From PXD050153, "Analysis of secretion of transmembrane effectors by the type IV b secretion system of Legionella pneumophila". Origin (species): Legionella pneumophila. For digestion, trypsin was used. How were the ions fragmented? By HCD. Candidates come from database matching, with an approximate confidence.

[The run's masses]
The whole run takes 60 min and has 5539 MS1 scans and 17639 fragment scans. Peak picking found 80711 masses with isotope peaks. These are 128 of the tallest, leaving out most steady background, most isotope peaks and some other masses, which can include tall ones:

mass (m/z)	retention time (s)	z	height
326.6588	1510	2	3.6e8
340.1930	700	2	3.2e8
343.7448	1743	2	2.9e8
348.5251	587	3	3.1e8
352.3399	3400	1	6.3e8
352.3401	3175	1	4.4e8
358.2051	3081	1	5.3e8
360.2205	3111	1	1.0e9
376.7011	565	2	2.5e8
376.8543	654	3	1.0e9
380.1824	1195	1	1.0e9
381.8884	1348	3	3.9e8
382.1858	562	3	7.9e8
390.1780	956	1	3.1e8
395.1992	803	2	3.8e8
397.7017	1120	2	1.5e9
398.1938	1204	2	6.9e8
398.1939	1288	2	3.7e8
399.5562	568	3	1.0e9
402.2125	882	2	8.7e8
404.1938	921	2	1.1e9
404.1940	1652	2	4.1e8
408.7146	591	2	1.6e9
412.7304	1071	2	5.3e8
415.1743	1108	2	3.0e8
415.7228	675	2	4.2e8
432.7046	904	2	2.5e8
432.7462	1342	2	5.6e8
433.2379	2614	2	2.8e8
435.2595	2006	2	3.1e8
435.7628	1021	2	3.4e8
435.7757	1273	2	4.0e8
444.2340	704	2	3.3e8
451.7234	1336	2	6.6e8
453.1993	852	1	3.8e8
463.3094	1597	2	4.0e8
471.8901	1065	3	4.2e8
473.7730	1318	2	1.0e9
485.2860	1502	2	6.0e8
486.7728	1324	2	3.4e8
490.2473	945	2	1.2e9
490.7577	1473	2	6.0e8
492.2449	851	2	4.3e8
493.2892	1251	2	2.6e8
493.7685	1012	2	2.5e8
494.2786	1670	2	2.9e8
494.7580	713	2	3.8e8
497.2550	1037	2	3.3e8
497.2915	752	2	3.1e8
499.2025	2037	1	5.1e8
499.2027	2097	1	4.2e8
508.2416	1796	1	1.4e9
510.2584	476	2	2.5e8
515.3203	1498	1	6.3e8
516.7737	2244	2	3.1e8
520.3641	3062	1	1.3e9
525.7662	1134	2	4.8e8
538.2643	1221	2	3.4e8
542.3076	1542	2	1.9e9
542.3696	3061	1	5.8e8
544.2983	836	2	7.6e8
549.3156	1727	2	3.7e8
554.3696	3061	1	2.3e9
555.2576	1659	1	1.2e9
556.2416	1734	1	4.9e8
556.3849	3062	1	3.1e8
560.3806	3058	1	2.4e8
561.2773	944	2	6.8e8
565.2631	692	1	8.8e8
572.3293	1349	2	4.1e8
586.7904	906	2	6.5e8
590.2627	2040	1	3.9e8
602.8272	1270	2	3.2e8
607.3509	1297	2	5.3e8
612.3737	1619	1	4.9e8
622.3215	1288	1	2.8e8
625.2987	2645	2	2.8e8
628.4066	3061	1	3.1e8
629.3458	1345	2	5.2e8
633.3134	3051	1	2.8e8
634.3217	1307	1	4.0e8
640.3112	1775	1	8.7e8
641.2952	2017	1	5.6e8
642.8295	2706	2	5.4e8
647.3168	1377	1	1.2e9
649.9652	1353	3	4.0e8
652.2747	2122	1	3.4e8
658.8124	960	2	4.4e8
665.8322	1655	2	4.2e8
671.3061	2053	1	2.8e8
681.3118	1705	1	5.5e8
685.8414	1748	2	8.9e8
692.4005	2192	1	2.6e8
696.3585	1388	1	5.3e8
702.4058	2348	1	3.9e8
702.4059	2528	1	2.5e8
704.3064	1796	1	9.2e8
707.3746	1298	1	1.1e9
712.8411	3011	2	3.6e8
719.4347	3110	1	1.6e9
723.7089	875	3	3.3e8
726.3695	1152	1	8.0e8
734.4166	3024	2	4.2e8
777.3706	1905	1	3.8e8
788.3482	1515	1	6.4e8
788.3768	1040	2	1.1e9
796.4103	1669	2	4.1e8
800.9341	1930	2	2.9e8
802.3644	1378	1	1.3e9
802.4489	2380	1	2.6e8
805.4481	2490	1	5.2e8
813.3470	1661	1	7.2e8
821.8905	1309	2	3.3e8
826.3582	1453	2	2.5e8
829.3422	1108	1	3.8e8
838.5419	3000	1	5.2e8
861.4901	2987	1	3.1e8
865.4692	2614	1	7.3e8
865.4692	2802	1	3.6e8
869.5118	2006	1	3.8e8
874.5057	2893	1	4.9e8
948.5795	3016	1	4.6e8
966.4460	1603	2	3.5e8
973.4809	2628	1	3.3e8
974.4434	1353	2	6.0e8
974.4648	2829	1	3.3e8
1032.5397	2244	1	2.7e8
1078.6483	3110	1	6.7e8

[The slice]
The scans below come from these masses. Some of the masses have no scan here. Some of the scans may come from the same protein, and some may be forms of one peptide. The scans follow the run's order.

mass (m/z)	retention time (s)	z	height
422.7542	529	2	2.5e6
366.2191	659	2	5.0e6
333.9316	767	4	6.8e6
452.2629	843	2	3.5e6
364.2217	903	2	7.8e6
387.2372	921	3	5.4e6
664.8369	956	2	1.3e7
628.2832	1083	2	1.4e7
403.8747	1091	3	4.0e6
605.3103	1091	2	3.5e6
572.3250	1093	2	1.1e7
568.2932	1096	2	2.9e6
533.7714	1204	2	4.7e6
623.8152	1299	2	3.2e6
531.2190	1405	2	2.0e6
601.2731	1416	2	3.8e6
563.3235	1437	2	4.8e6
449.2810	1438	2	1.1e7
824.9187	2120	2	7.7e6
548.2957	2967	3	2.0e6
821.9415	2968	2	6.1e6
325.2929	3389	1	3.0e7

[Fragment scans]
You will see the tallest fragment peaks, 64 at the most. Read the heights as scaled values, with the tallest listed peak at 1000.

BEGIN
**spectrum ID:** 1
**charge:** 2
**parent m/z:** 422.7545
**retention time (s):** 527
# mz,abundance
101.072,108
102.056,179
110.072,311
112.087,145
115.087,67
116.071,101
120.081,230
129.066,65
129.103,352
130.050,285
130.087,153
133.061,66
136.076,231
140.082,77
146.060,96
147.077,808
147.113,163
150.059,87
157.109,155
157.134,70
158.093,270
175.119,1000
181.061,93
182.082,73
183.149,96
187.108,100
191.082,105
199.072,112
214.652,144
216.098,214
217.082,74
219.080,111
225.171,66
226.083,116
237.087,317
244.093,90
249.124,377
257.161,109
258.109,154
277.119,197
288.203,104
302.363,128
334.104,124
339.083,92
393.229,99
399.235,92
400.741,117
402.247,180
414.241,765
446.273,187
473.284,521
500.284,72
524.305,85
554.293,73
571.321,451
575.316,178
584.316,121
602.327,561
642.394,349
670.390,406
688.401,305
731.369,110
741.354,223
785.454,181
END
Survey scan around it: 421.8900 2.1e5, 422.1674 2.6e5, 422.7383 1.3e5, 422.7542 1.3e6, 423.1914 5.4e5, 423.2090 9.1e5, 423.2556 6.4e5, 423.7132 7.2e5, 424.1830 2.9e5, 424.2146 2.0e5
Interpretation: RLETAVR
Reliability: high, 99%
Source protein: D-alanyl-D-alanine carboxypeptidase (dacB, A0A128MI71)
Assigned peaks:
- 175.119: y1+
- 414.241: precursor-NH3++
- 571.321: b5+
- 670.390: b6+
- 642.394: a6+
- 688.401: y6+
- 158.093: y1-NH3+
- 446.273: y4+
- 102.056: E immonium
- 575.316: y5+
- 157.109: y1-H2O+
- 112.087: R-NH3 immonium
- 257.161: y2-NH3+
- 399.235: b3+
- 554.293: b5-NH3+
- 500.284: b4+

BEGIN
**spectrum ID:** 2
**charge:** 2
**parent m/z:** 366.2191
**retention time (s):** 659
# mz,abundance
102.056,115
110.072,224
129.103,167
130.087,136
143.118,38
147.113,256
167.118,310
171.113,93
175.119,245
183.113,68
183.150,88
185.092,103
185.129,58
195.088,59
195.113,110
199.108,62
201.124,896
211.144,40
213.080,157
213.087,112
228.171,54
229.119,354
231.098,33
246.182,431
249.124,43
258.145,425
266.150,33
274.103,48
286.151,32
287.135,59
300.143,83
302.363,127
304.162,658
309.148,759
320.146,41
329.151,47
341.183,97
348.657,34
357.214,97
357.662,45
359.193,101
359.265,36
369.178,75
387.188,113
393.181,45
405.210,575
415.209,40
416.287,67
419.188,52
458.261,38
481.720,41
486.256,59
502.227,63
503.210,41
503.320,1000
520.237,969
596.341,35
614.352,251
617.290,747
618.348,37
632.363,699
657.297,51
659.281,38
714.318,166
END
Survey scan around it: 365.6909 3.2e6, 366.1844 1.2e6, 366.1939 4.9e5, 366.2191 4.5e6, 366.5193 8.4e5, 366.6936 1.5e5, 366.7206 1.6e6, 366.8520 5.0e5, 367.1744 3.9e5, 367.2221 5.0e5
Interpretation: VESGIVK
Reliability: high, 99%
Source protein: Elongation factor Tu (tuf1, Q5ZYP5)
Assigned peaks:
- 503.320: y5+
- 201.124: a2+
- 632.363: y6+
- 246.182: y2+
- 258.145: internal SGI
- 229.119: b2+
- 147.113: y1+
- 614.352: y6-H2O+
- 129.103: y1-H2O+
- 130.087: y1-NH3+
- 102.056: E immonium
- 387.188: internal ESGI
- 357.214: precursor-H2O++
- 416.287: y4+
- 486.256: b5+
- 228.171: y2-H2O+
- 274.103: internal ESG
- 458.261: a5+
- 359.265: y3+

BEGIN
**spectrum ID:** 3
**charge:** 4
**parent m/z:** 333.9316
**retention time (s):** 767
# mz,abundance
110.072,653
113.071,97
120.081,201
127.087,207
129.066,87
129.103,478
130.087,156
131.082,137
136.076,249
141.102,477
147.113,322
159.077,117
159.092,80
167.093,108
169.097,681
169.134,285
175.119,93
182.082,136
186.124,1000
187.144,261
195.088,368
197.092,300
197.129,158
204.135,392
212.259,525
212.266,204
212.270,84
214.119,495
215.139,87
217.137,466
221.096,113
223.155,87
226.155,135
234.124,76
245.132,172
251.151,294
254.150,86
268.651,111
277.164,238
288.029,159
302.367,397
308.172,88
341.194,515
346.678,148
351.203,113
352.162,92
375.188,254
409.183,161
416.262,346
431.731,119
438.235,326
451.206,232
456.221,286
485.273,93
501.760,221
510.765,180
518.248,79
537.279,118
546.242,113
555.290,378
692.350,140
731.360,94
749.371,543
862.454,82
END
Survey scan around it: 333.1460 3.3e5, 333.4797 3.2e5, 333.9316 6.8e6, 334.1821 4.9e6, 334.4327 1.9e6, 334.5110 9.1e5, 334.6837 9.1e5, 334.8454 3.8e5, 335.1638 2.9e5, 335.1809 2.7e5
Interpretation: VNVGTIGHVDHGK
Reliability: high, 99%
Source protein: Elongation factor Tu (tuf1, Q5ZYP5)
Assigned peaks:
- 186.124: a2+
- 110.072: H immonium
- 749.371: y7+
- 341.194: y3+
- 214.119: b2+
- 129.103: y1-H2O+
- 204.135: y2+
- 555.290: y5+
- 195.088: internal GH
- 147.113: y1+
- 197.092: b2-NH3+
- 456.221: y4+
- 187.144: internal TI-CO
- 375.188: y7++
- 501.760: y10-H2O++
- 510.765: y10++
- 409.183: internal GHVD
- 197.129: internal TI-H2O
- 130.087: y1-NH3+
- 346.678: y6++
- 692.350: y6+
- 131.082: internal GT-CO
- 431.731: y8++
- 537.279: y5-H2O+
- 159.077: internal GT
- 167.093: internal GH-CO
- 731.360: y7-H2O+
- 352.162: internal HVD
- 308.172: internal IGH
- 215.139: internal TI
- 862.454: y8+

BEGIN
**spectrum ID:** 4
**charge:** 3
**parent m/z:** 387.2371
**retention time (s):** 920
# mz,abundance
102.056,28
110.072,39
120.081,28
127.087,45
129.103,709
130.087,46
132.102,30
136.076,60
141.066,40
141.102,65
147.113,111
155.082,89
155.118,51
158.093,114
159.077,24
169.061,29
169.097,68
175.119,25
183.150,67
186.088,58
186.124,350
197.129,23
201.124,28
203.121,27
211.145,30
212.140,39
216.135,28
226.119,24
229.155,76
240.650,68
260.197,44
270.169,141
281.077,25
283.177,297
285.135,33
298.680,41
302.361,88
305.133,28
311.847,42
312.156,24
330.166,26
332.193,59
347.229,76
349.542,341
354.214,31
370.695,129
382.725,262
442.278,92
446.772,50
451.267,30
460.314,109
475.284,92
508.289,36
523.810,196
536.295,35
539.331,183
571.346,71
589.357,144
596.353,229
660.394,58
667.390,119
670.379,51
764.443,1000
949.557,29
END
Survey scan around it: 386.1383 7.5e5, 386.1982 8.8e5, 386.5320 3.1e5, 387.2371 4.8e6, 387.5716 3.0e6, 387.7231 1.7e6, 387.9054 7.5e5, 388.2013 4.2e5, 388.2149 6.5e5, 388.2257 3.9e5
Interpretation: LPGKPAGPGRPL
Reliability: high, 99%
Source protein: D-alanyl-D-alanine carboxypeptidase (dacB, A0A128MI71)
Assigned peaks:
- 764.443: y8+
- 349.542: y11+++
- 283.177: internal PGK
- 382.725: y8++
- 596.353: y6+
- 523.810: y11++
- 539.331: y5+
- 270.169: y5++
- 667.390: y7+
- 475.284: y10++
- 442.278: y4+
- 229.155: y2+
- 183.150: a2+
- 446.772: y9++
- 298.680: y6++
- 508.289: internal PGKPAG
- 536.295: internal PAGPGR
- 354.214: internal GKPA
- 451.267: internal PGKPA
- 211.145: b2+
- 132.102: y1+
- 949.557: y10+
- 226.119: internal PAG

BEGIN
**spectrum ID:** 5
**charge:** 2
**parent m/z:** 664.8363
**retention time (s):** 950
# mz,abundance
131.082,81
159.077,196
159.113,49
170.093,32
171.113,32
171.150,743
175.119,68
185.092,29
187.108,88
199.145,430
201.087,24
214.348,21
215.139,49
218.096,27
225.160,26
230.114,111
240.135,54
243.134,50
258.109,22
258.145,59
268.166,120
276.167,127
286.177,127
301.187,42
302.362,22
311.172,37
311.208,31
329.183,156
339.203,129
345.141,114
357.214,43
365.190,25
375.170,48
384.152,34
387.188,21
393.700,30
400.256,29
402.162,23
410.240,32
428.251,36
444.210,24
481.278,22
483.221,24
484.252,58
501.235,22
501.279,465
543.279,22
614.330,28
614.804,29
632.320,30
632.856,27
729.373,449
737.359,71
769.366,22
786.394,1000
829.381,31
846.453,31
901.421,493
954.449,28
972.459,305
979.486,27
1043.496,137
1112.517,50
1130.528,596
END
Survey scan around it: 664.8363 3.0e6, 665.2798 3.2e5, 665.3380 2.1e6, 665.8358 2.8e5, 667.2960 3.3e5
Interpretation: VVSAADGPMPQTR
Reliability: high, 99%
Source protein: Elongation factor Tu (tuf1, Q5ZYP5)
Assigned peaks:
- 786.394: y7+
- 171.150: a2+
- 1130.528: y11+
- 901.421: y8+
- 501.279: y4+
- 729.373: y6+
- 199.145: b2+
- 972.459: y9+
- 159.077: internal SA
- 329.183: internal VSAA
- 1043.496: y10+
- 339.203: b4-H2O+
- 286.177: b3+
- 276.167: y2+
- 268.166: b3-H2O+
- 345.141: internal SAAD
- 230.114: internal QT
- 187.108: internal VS
- 131.082: internal SA-CO
- 175.119: y1+
- 258.145: internal VSA
- 484.252: y4-NH3+
- 240.135: internal VSA-H2O
- 1112.517: y11-H2O+
- 159.113: internal VS-CO
- 357.214: b4+
- 428.251: b5+
- 410.240: b5-H2O+
- 632.320: y5+
- 393.700: y7++
- 400.256: a5+
- 954.449: y9-H2O+
- 365.190: y6++
- 543.279: b6+
- 258.109: internal AAD
- 769.366: y7-NH3+

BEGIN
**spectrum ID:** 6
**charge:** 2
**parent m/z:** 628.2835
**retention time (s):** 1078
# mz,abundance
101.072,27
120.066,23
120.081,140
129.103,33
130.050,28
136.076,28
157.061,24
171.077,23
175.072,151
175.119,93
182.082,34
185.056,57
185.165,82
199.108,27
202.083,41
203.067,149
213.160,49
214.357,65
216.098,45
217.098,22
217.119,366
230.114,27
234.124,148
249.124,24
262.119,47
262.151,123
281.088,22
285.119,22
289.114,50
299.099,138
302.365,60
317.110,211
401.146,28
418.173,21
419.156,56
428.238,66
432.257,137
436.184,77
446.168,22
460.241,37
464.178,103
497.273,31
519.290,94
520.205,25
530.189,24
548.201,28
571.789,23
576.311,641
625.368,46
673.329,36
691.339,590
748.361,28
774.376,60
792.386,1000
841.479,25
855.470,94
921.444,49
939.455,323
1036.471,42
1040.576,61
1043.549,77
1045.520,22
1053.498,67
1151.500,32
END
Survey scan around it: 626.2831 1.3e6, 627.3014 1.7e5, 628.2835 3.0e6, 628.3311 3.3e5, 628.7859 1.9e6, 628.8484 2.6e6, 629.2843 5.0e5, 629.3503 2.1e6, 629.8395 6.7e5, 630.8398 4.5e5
Interpretation: DSNFTDGSGLSR
Reliability: high, 99%
Source protein: D-alanyl-D-alanine carboxypeptidase (dacB, A0A128MI71)
Assigned peaks:
- 792.386: y8+
- 576.311: y6+
- 691.339: y7+
- 939.455: y9+
- 317.110: b3+
- 175.072: a2+
- 203.067: b2+
- 234.124: internal NF-CO
- 120.081: F immonium
- 299.099: b3-H2O+
- 432.257: y4+
- 262.151: y2+
- 464.178: b4+
- 519.290: y5+
- 175.119: y1+
- 436.184: a4+
- 1053.498: y10+
- 774.376: y8-H2O+
- 185.056: b2-H2O+
- 289.114: a3+
- 921.444: y9-H2O+
- 262.119: internal NF
- 1036.471: y10-NH3+
- 202.083: internal SN
- 673.329: y7-H2O+
- 548.201: b5-NH3+
- 249.124: internal FT
- 446.168: b4-H2O+

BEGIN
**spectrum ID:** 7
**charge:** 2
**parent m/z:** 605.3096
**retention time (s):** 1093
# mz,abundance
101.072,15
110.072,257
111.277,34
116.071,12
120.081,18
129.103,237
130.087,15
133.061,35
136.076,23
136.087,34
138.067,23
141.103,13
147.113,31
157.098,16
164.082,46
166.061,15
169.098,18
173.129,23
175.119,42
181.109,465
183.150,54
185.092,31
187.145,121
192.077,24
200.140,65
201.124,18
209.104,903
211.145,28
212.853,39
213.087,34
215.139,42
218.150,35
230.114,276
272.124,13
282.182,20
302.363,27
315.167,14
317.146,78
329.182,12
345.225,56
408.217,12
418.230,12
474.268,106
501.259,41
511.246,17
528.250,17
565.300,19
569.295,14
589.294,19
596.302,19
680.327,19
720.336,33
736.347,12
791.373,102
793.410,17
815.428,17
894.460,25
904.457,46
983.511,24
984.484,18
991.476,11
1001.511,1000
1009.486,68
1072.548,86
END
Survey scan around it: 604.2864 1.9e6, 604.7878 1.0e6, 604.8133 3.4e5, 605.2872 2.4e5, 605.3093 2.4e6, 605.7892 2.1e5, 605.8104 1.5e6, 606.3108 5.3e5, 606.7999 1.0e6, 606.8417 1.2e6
Interpretation: HAPIAMDEGLR
Reliability: high, 99%
Source protein: Elongation factor Tu (tuf1, Q5ZYP5)
Assigned peaks:
- 1001.511: y9+
- 209.104: b2+
- 181.109: a2+
- 110.072: H immonium
- 474.268: y4+
- 791.373: y7+
- 1072.548: y10+
- 345.225: y3+
- 183.150: internal PI-CO
- 904.457: y8+
- 175.119: y1+
- 501.259: y9++
- 720.336: y6+
- 211.145: internal PI
- 282.182: internal API
- 589.294: y5+
- 596.302: precursor-H2O++
- 984.484: y9-NH3+
- 169.098: internal AP
- 528.250: internal PIAMD
- 141.103: internal AP-CO
- 736.347: b7+

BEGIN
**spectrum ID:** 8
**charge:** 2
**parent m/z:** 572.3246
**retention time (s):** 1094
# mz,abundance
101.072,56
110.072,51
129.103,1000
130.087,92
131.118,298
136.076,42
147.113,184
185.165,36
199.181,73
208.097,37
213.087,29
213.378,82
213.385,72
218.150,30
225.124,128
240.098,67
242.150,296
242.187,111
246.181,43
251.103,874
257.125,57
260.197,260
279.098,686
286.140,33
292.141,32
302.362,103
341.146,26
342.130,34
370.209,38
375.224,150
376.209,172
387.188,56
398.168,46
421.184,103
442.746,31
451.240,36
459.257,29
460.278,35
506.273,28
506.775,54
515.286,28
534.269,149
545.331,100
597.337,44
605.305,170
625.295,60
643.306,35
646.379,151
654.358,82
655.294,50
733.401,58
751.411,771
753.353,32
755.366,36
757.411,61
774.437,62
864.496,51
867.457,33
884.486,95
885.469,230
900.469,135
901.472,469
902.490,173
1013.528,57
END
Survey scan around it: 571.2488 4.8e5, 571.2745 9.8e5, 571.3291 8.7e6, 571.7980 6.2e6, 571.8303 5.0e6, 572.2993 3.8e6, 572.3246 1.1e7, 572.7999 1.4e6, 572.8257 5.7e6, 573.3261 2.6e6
Interpretation: LQQQTGIDLK
Reliability: high, 99%
Source protein: D-alanyl-D-alanine carboxypeptidase (dacB, A0A128MI71)
Assigned peaks:
- 129.103: y1-H2O+
- 751.411: b7-H2O+
- 242.150: b2+
- 260.197: y2+
- 885.469: y8-NH3+
- 147.113: y1+
- 902.490: y8+
- 646.379: y6+
- 375.224: y3+
- 225.124: b2-NH3+
- 242.187: y2-H2O+
- 545.331: y5+
- 884.486: y8-H2O+
- 130.087: y1-NH3+
- 774.437: y7+
- 757.411: y7-NH3+
- 1013.528: y9-NH3+
- 387.188: internal TGID
- 101.072: Q immonium
- 506.775: y9-H2O++
- 370.209: b3+
- 286.140: internal GID
- 442.746: y8-H2O++

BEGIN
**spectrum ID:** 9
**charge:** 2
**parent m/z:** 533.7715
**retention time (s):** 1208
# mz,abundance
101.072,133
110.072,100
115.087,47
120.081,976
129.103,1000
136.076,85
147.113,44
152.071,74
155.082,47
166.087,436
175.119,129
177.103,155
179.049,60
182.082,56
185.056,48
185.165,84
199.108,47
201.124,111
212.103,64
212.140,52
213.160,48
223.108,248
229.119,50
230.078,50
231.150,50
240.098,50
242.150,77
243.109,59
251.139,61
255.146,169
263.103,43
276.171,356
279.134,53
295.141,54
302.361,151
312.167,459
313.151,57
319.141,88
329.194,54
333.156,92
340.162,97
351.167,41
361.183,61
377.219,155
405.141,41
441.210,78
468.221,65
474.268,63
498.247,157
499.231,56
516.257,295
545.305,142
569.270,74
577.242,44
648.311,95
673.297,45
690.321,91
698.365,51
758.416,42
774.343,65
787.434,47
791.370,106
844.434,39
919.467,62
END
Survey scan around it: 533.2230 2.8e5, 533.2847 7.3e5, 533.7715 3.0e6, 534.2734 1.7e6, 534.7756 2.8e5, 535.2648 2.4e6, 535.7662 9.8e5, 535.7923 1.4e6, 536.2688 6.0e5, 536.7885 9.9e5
Interpretation: FKTPNQQGF
Reliability: high, 99%
Source protein: D-alanyl-D-alanine carboxypeptidase (dacB, A0A128MI71)
Assigned peaks:
- 120.081: F immonium
- 166.087: y1+
- 276.171: b2+
- 223.108: y2+
- 377.219: b3+
- 101.072: Q immonium
- 791.370: y7+
- 340.162: internal PNQ
- 333.156: y3-H2O+
- 690.321: y6+
- 441.210: internal TPNQ
- 774.343: y7-NH3+
- 468.221: internal PNQQ
- 474.268: b4+
- 919.467: y8+
- 313.151: internal TPN
- 295.141: internal TPN-H2O
- 698.365: b6-H2O+
- 673.297: y6-NH3+
- 351.167: y3+
- 844.434: b7+

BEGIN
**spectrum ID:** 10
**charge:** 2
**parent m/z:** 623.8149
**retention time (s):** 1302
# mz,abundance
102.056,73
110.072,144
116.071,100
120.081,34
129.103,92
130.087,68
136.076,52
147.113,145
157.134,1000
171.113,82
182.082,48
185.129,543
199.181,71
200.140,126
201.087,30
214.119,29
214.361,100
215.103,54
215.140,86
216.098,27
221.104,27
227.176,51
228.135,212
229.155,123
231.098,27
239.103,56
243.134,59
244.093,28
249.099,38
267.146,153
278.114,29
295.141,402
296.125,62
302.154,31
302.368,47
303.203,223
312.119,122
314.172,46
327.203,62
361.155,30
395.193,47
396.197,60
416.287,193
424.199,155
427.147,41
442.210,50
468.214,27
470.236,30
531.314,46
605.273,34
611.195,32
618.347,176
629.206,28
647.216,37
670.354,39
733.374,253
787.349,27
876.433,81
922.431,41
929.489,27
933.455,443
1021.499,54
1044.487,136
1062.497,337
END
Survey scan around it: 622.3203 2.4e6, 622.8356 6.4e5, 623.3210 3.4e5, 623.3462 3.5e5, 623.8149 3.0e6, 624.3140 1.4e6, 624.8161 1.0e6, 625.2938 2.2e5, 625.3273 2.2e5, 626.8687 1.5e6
Interpretation: ALEGE[+14.0157]DSDIGVK
Reliability: fairly high, 90%
Source protein: Elongation factor Tu (tuf1, Q5ZYP5)
Assigned peaks:
- 157.134: a2+
- 185.129: b2+
- 933.455: y9+
- 1062.497: y10+
- 733.374: y7+
- 303.203: y3+
- 416.287: y4+
- 618.347: y6+
- 147.113: y1+
- 1044.487: y10-H2O+
- 229.155: y2-NH3+
- 129.103: y1-H2O+
- 215.140: internal LE-CO
- 171.113: internal IG
- 876.433: y8+
- 102.056: E immonium
- 130.087: y1-NH3+
- 243.134: internal LE
- 531.314: y5+
- 314.172: b3+
- 201.087: internal GE[+14.0157]

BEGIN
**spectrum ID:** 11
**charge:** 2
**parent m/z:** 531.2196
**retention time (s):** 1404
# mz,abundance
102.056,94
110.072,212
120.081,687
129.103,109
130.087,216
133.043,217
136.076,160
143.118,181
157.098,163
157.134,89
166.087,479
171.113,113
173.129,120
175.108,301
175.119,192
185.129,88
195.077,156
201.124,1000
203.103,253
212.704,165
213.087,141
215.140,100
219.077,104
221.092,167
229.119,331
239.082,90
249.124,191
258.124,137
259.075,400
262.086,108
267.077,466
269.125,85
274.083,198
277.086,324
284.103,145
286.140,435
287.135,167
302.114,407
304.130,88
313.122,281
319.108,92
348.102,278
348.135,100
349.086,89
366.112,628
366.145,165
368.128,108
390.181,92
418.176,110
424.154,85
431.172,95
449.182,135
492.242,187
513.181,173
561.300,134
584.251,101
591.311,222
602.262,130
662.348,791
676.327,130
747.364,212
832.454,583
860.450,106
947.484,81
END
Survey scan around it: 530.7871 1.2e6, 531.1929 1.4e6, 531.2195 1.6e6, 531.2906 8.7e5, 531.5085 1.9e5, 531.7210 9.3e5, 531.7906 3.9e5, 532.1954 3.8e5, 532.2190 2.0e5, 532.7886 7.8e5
Interpretation: TTC[+57.0215]TGVEM[+15.9949]F
Reliability: low, 50%
Source protein: Elongation factor Tu (tuf1, Q5ZYP5), if the peptide is right
Assigned peaks:
- 120.081: F immonium
- 166.087: y1+
- 175.108: a2+
- 313.122: y2+
- 203.103: b2+
- 133.043: C(cam) immonium
- 249.124: y2-CH4SO+
- 602.262: b6-H2O+
- 102.056: E immonium
- 424.154: y3-H2O+

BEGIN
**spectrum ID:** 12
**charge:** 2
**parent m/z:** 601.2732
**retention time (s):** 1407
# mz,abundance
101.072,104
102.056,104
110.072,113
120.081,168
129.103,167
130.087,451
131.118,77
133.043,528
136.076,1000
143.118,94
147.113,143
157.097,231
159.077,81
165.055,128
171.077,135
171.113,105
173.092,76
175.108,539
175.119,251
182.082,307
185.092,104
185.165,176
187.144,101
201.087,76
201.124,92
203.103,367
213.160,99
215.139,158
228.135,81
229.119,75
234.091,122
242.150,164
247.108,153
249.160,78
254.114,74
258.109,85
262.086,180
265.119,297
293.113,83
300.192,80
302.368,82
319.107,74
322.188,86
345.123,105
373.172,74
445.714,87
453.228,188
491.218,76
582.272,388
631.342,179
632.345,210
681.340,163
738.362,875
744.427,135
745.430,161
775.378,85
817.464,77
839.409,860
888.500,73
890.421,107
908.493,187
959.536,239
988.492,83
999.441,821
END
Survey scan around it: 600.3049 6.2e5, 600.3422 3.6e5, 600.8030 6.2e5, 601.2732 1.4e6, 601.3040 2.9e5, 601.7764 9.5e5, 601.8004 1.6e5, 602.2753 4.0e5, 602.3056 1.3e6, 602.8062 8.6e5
Interpretation: TTC[+57.0215]TGVEMFR
Reliability: high, 99%
Source protein: Elongation factor Tu (tuf1, Q5ZYP5)
Assigned peaks:
- 738.362: y6+
- 839.409: y7+
- 999.441: y8+
- 175.108: a2+
- 133.043: C(cam) immonium
- 582.272: y4+
- 203.103: b2+
- 175.119: y1+
- 453.228: y3+
- 120.081: F immonium
- 681.340: y5+
- 345.123: b3-H2O+
- 185.092: b2-H2O+
- 102.056: E immonium
- 322.188: y2+
- 491.218: y8-H2O++
- 319.107: internal C[+57.0215]TG

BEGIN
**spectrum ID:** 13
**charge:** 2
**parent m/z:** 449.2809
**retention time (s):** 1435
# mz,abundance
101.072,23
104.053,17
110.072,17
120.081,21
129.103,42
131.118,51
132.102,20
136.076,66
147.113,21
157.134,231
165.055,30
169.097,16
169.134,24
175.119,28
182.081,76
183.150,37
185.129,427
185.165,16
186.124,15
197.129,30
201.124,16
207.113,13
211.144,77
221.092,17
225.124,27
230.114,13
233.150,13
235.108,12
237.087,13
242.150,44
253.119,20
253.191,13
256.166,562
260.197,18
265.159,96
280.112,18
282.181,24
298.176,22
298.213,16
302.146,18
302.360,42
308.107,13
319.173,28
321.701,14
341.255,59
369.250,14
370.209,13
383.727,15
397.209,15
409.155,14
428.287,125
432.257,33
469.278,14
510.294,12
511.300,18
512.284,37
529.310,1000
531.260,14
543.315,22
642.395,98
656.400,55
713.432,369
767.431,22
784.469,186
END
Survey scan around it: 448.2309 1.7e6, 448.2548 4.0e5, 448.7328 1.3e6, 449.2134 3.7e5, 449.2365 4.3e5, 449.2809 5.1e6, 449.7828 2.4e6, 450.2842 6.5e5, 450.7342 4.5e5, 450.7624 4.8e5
Interpretation: IAALPISGR
Reliability: high, 99%
Source protein: D-alanyl-D-alanine carboxypeptidase (dacB, A0A128MI71)
Assigned peaks:
- 529.310: y5+
- 256.166: b3+
- 185.129: b2+
- 713.432: y7+
- 157.134: a2+
- 784.469: y8+
- 642.395: y6+
- 265.159: y5++
- 211.144: internal LP
- 341.255: a4+
- 183.150: internal LP-CO
- 512.284: y5-NH3+
- 432.257: y4+
- 319.173: y3+
- 175.119: y1+
- 282.181: internal ALP
- 298.176: internal PIS
- 302.146: y3-NH3+
- 511.300: y5-H2O+
- 201.124: internal IS
- 321.701: y6++
- 369.250: b4+

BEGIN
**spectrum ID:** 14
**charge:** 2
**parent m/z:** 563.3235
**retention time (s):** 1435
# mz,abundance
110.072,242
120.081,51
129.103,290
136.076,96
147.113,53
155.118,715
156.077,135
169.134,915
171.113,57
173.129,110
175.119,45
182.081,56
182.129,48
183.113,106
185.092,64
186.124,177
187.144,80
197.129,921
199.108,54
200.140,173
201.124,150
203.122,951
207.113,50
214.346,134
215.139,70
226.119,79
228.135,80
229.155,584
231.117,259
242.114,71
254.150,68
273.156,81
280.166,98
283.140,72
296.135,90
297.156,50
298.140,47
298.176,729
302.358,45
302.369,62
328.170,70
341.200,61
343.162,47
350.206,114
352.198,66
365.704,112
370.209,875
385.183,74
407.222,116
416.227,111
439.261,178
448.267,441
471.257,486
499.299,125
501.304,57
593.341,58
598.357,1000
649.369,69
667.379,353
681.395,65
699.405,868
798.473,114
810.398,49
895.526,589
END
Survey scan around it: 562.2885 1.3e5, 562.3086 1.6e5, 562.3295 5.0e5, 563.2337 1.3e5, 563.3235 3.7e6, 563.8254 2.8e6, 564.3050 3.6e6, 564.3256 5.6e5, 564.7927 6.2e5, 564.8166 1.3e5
Interpretation: VMPVTPSGKPL
Reliability: high, 99%
Source protein: D-alanyl-D-alanine carboxypeptidase (dacB, A0A128MI71)
Assigned peaks:
- 598.357: y6+
- 203.122: a2+
- 370.209: internal PSGK
- 699.405: y7+
- 298.176: internal PVT
- 895.526: y9+
- 229.155: y2+
- 448.267: y9++
- 231.117: b2+
- 439.261: y9-H2O++
- 350.206: y7++
- 798.473: y8+
- 280.166: internal PVT-H2O
- 273.156: internal SGK
- 242.114: internal PSG
- 328.170: b3+
- 681.395: y7-H2O+
- 341.200: y7-H2O++
- 501.304: y5+
- 343.162: internal TPSG

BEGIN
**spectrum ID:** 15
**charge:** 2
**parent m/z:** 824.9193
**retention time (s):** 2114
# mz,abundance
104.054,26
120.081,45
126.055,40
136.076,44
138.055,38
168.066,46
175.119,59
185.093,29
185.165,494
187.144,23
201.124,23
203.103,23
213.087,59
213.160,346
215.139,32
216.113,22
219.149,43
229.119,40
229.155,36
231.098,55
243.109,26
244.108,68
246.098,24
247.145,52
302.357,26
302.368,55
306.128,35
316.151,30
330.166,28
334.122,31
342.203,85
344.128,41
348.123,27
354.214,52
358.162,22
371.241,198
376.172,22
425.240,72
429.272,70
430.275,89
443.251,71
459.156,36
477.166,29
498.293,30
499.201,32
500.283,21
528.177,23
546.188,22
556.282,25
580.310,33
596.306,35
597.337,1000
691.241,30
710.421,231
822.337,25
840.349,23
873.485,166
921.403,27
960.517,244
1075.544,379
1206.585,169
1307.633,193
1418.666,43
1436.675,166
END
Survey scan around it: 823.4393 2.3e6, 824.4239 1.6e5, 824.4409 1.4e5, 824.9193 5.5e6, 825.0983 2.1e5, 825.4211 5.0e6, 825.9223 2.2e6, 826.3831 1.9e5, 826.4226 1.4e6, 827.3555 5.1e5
Interpretation: LVETMDSYIPEPVR
Reliability: high, 99%
Source protein: Elongation factor Tu (tuf1, Q5ZYP5)
Assigned peaks:
- 597.337: y5+
- 185.165: a2+
- 1075.544: y9+
- 213.160: b2+
- 960.517: y8+
- 710.421: y6+
- 371.241: y3+
- 1307.633: y11+
- 1206.585: y10+
- 1436.675: y12+
- 873.485: y7+
- 342.203: b3+
- 425.240: b4-H2O+
- 443.251: b4+
- 175.119: y1+
- 213.087: internal ET-H2O
- 231.098: internal ET
- 354.214: y3-NH3+
- 136.076: Y immonium
- 1418.666: y12-H2O+
- 229.119: internal VE
- 580.310: y5-NH3+
- 477.166: internal ETMD
- 330.166: internal VET
- 921.403: b8-H2O+
- 348.123: internal TMD
- 104.054: M immonium
- 556.282: b5-H2O+
- 201.124: internal VE-CO
- 203.103: internal ET-CO
- 500.283: y4+

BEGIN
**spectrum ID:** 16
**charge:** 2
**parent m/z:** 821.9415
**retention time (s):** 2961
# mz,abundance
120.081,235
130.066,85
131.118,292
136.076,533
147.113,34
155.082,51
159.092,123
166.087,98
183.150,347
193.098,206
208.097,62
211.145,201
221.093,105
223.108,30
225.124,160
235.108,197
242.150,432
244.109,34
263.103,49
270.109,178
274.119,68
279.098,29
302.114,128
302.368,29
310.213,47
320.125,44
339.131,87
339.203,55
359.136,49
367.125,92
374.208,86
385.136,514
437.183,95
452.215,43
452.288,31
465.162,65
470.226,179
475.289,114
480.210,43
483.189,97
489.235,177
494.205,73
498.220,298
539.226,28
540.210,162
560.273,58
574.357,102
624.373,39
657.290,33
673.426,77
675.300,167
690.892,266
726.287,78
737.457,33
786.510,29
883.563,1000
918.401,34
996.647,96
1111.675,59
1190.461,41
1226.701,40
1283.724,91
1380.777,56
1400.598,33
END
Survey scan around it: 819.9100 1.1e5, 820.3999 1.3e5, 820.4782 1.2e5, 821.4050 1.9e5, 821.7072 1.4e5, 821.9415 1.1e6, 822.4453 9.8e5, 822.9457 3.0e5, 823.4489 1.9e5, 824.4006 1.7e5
Interpretation: DFPGDDIPIVVGSALK
Reliability: high, 99%
Source protein: Elongation factor Tu (tuf1, Q5ZYP5)
Assigned peaks:
- 883.563: y9+
- 385.136: internal PGDD
- 498.220: internal PGDDI
- 690.892: y14++
- 120.081: F immonium
- 235.108: a2+
- 270.109: internal PGD
- 475.289: y5+
- 574.357: y6+
- 996.647: y10+
- 1283.724: y13+
- 673.426: y7+
- 1111.675: y11+
- 1380.777: y14+
- 263.103: b2+
- 310.213: internal PIV
- 1226.701: y12+
- 147.113: y1+
- 786.510: y8+

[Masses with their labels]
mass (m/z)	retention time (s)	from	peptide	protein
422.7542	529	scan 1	RLETAVR	dacB
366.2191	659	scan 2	VESGIVK	tuf1
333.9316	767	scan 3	VNVGTIGHVDHGK	tuf1
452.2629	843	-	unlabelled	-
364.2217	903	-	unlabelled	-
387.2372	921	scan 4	LPGKPAGPGRPL	dacB
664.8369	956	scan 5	VVSAADGPMPQTR	tuf1
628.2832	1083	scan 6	DSNFTDGSGLSR	dacB
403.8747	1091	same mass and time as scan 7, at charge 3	HAPIAMDEGLR	tuf1
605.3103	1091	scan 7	HAPIAMDEGLR	tuf1
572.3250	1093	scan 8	LQQQTGIDLK	dacB
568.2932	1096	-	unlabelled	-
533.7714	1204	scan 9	FKTPNQQGF	dacB
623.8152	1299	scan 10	ALEGE[+14.0157]DSDIGVK	tuf1
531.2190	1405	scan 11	TTC[+57.0215]TGVEM[+15.9949]F (uncertain)	tuf1, if the peptide is right
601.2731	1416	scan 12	TTC[+57.0215]TGVEMFR	tuf1
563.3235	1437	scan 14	VMPVTPSGKPL	dacB
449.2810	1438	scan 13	IAALPISGR	dacB
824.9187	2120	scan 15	LVETMDSYIPEPVR	tuf1
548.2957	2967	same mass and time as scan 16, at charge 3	DFPGDDIPIVVGSALK	tuf1
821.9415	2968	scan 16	DFPGDDIPIVVGSALK	tuf1
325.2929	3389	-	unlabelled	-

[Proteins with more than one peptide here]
- Scans 1, 4, 6, 8, 9, 13 and 14: 7 peptides of D-alanyl-D-alanine carboxypeptidase (dacB, A0A128MI71). These scans cover residues 341-362, 389-397, 405-413, 448-459, 508-514 and 564-574 of its 597 residues.
- Scans 2, 3, 5, 7, 10, 12, 15 and 16: 8 peptides of Elongation factor Tu (tuf1, Q5ZYP5). These scans cover residues 13-25, 105-117, 162-189, 194-207, 234-240, 256-265 and 366-376 of its 396 residues. Scan 11 may belong here too.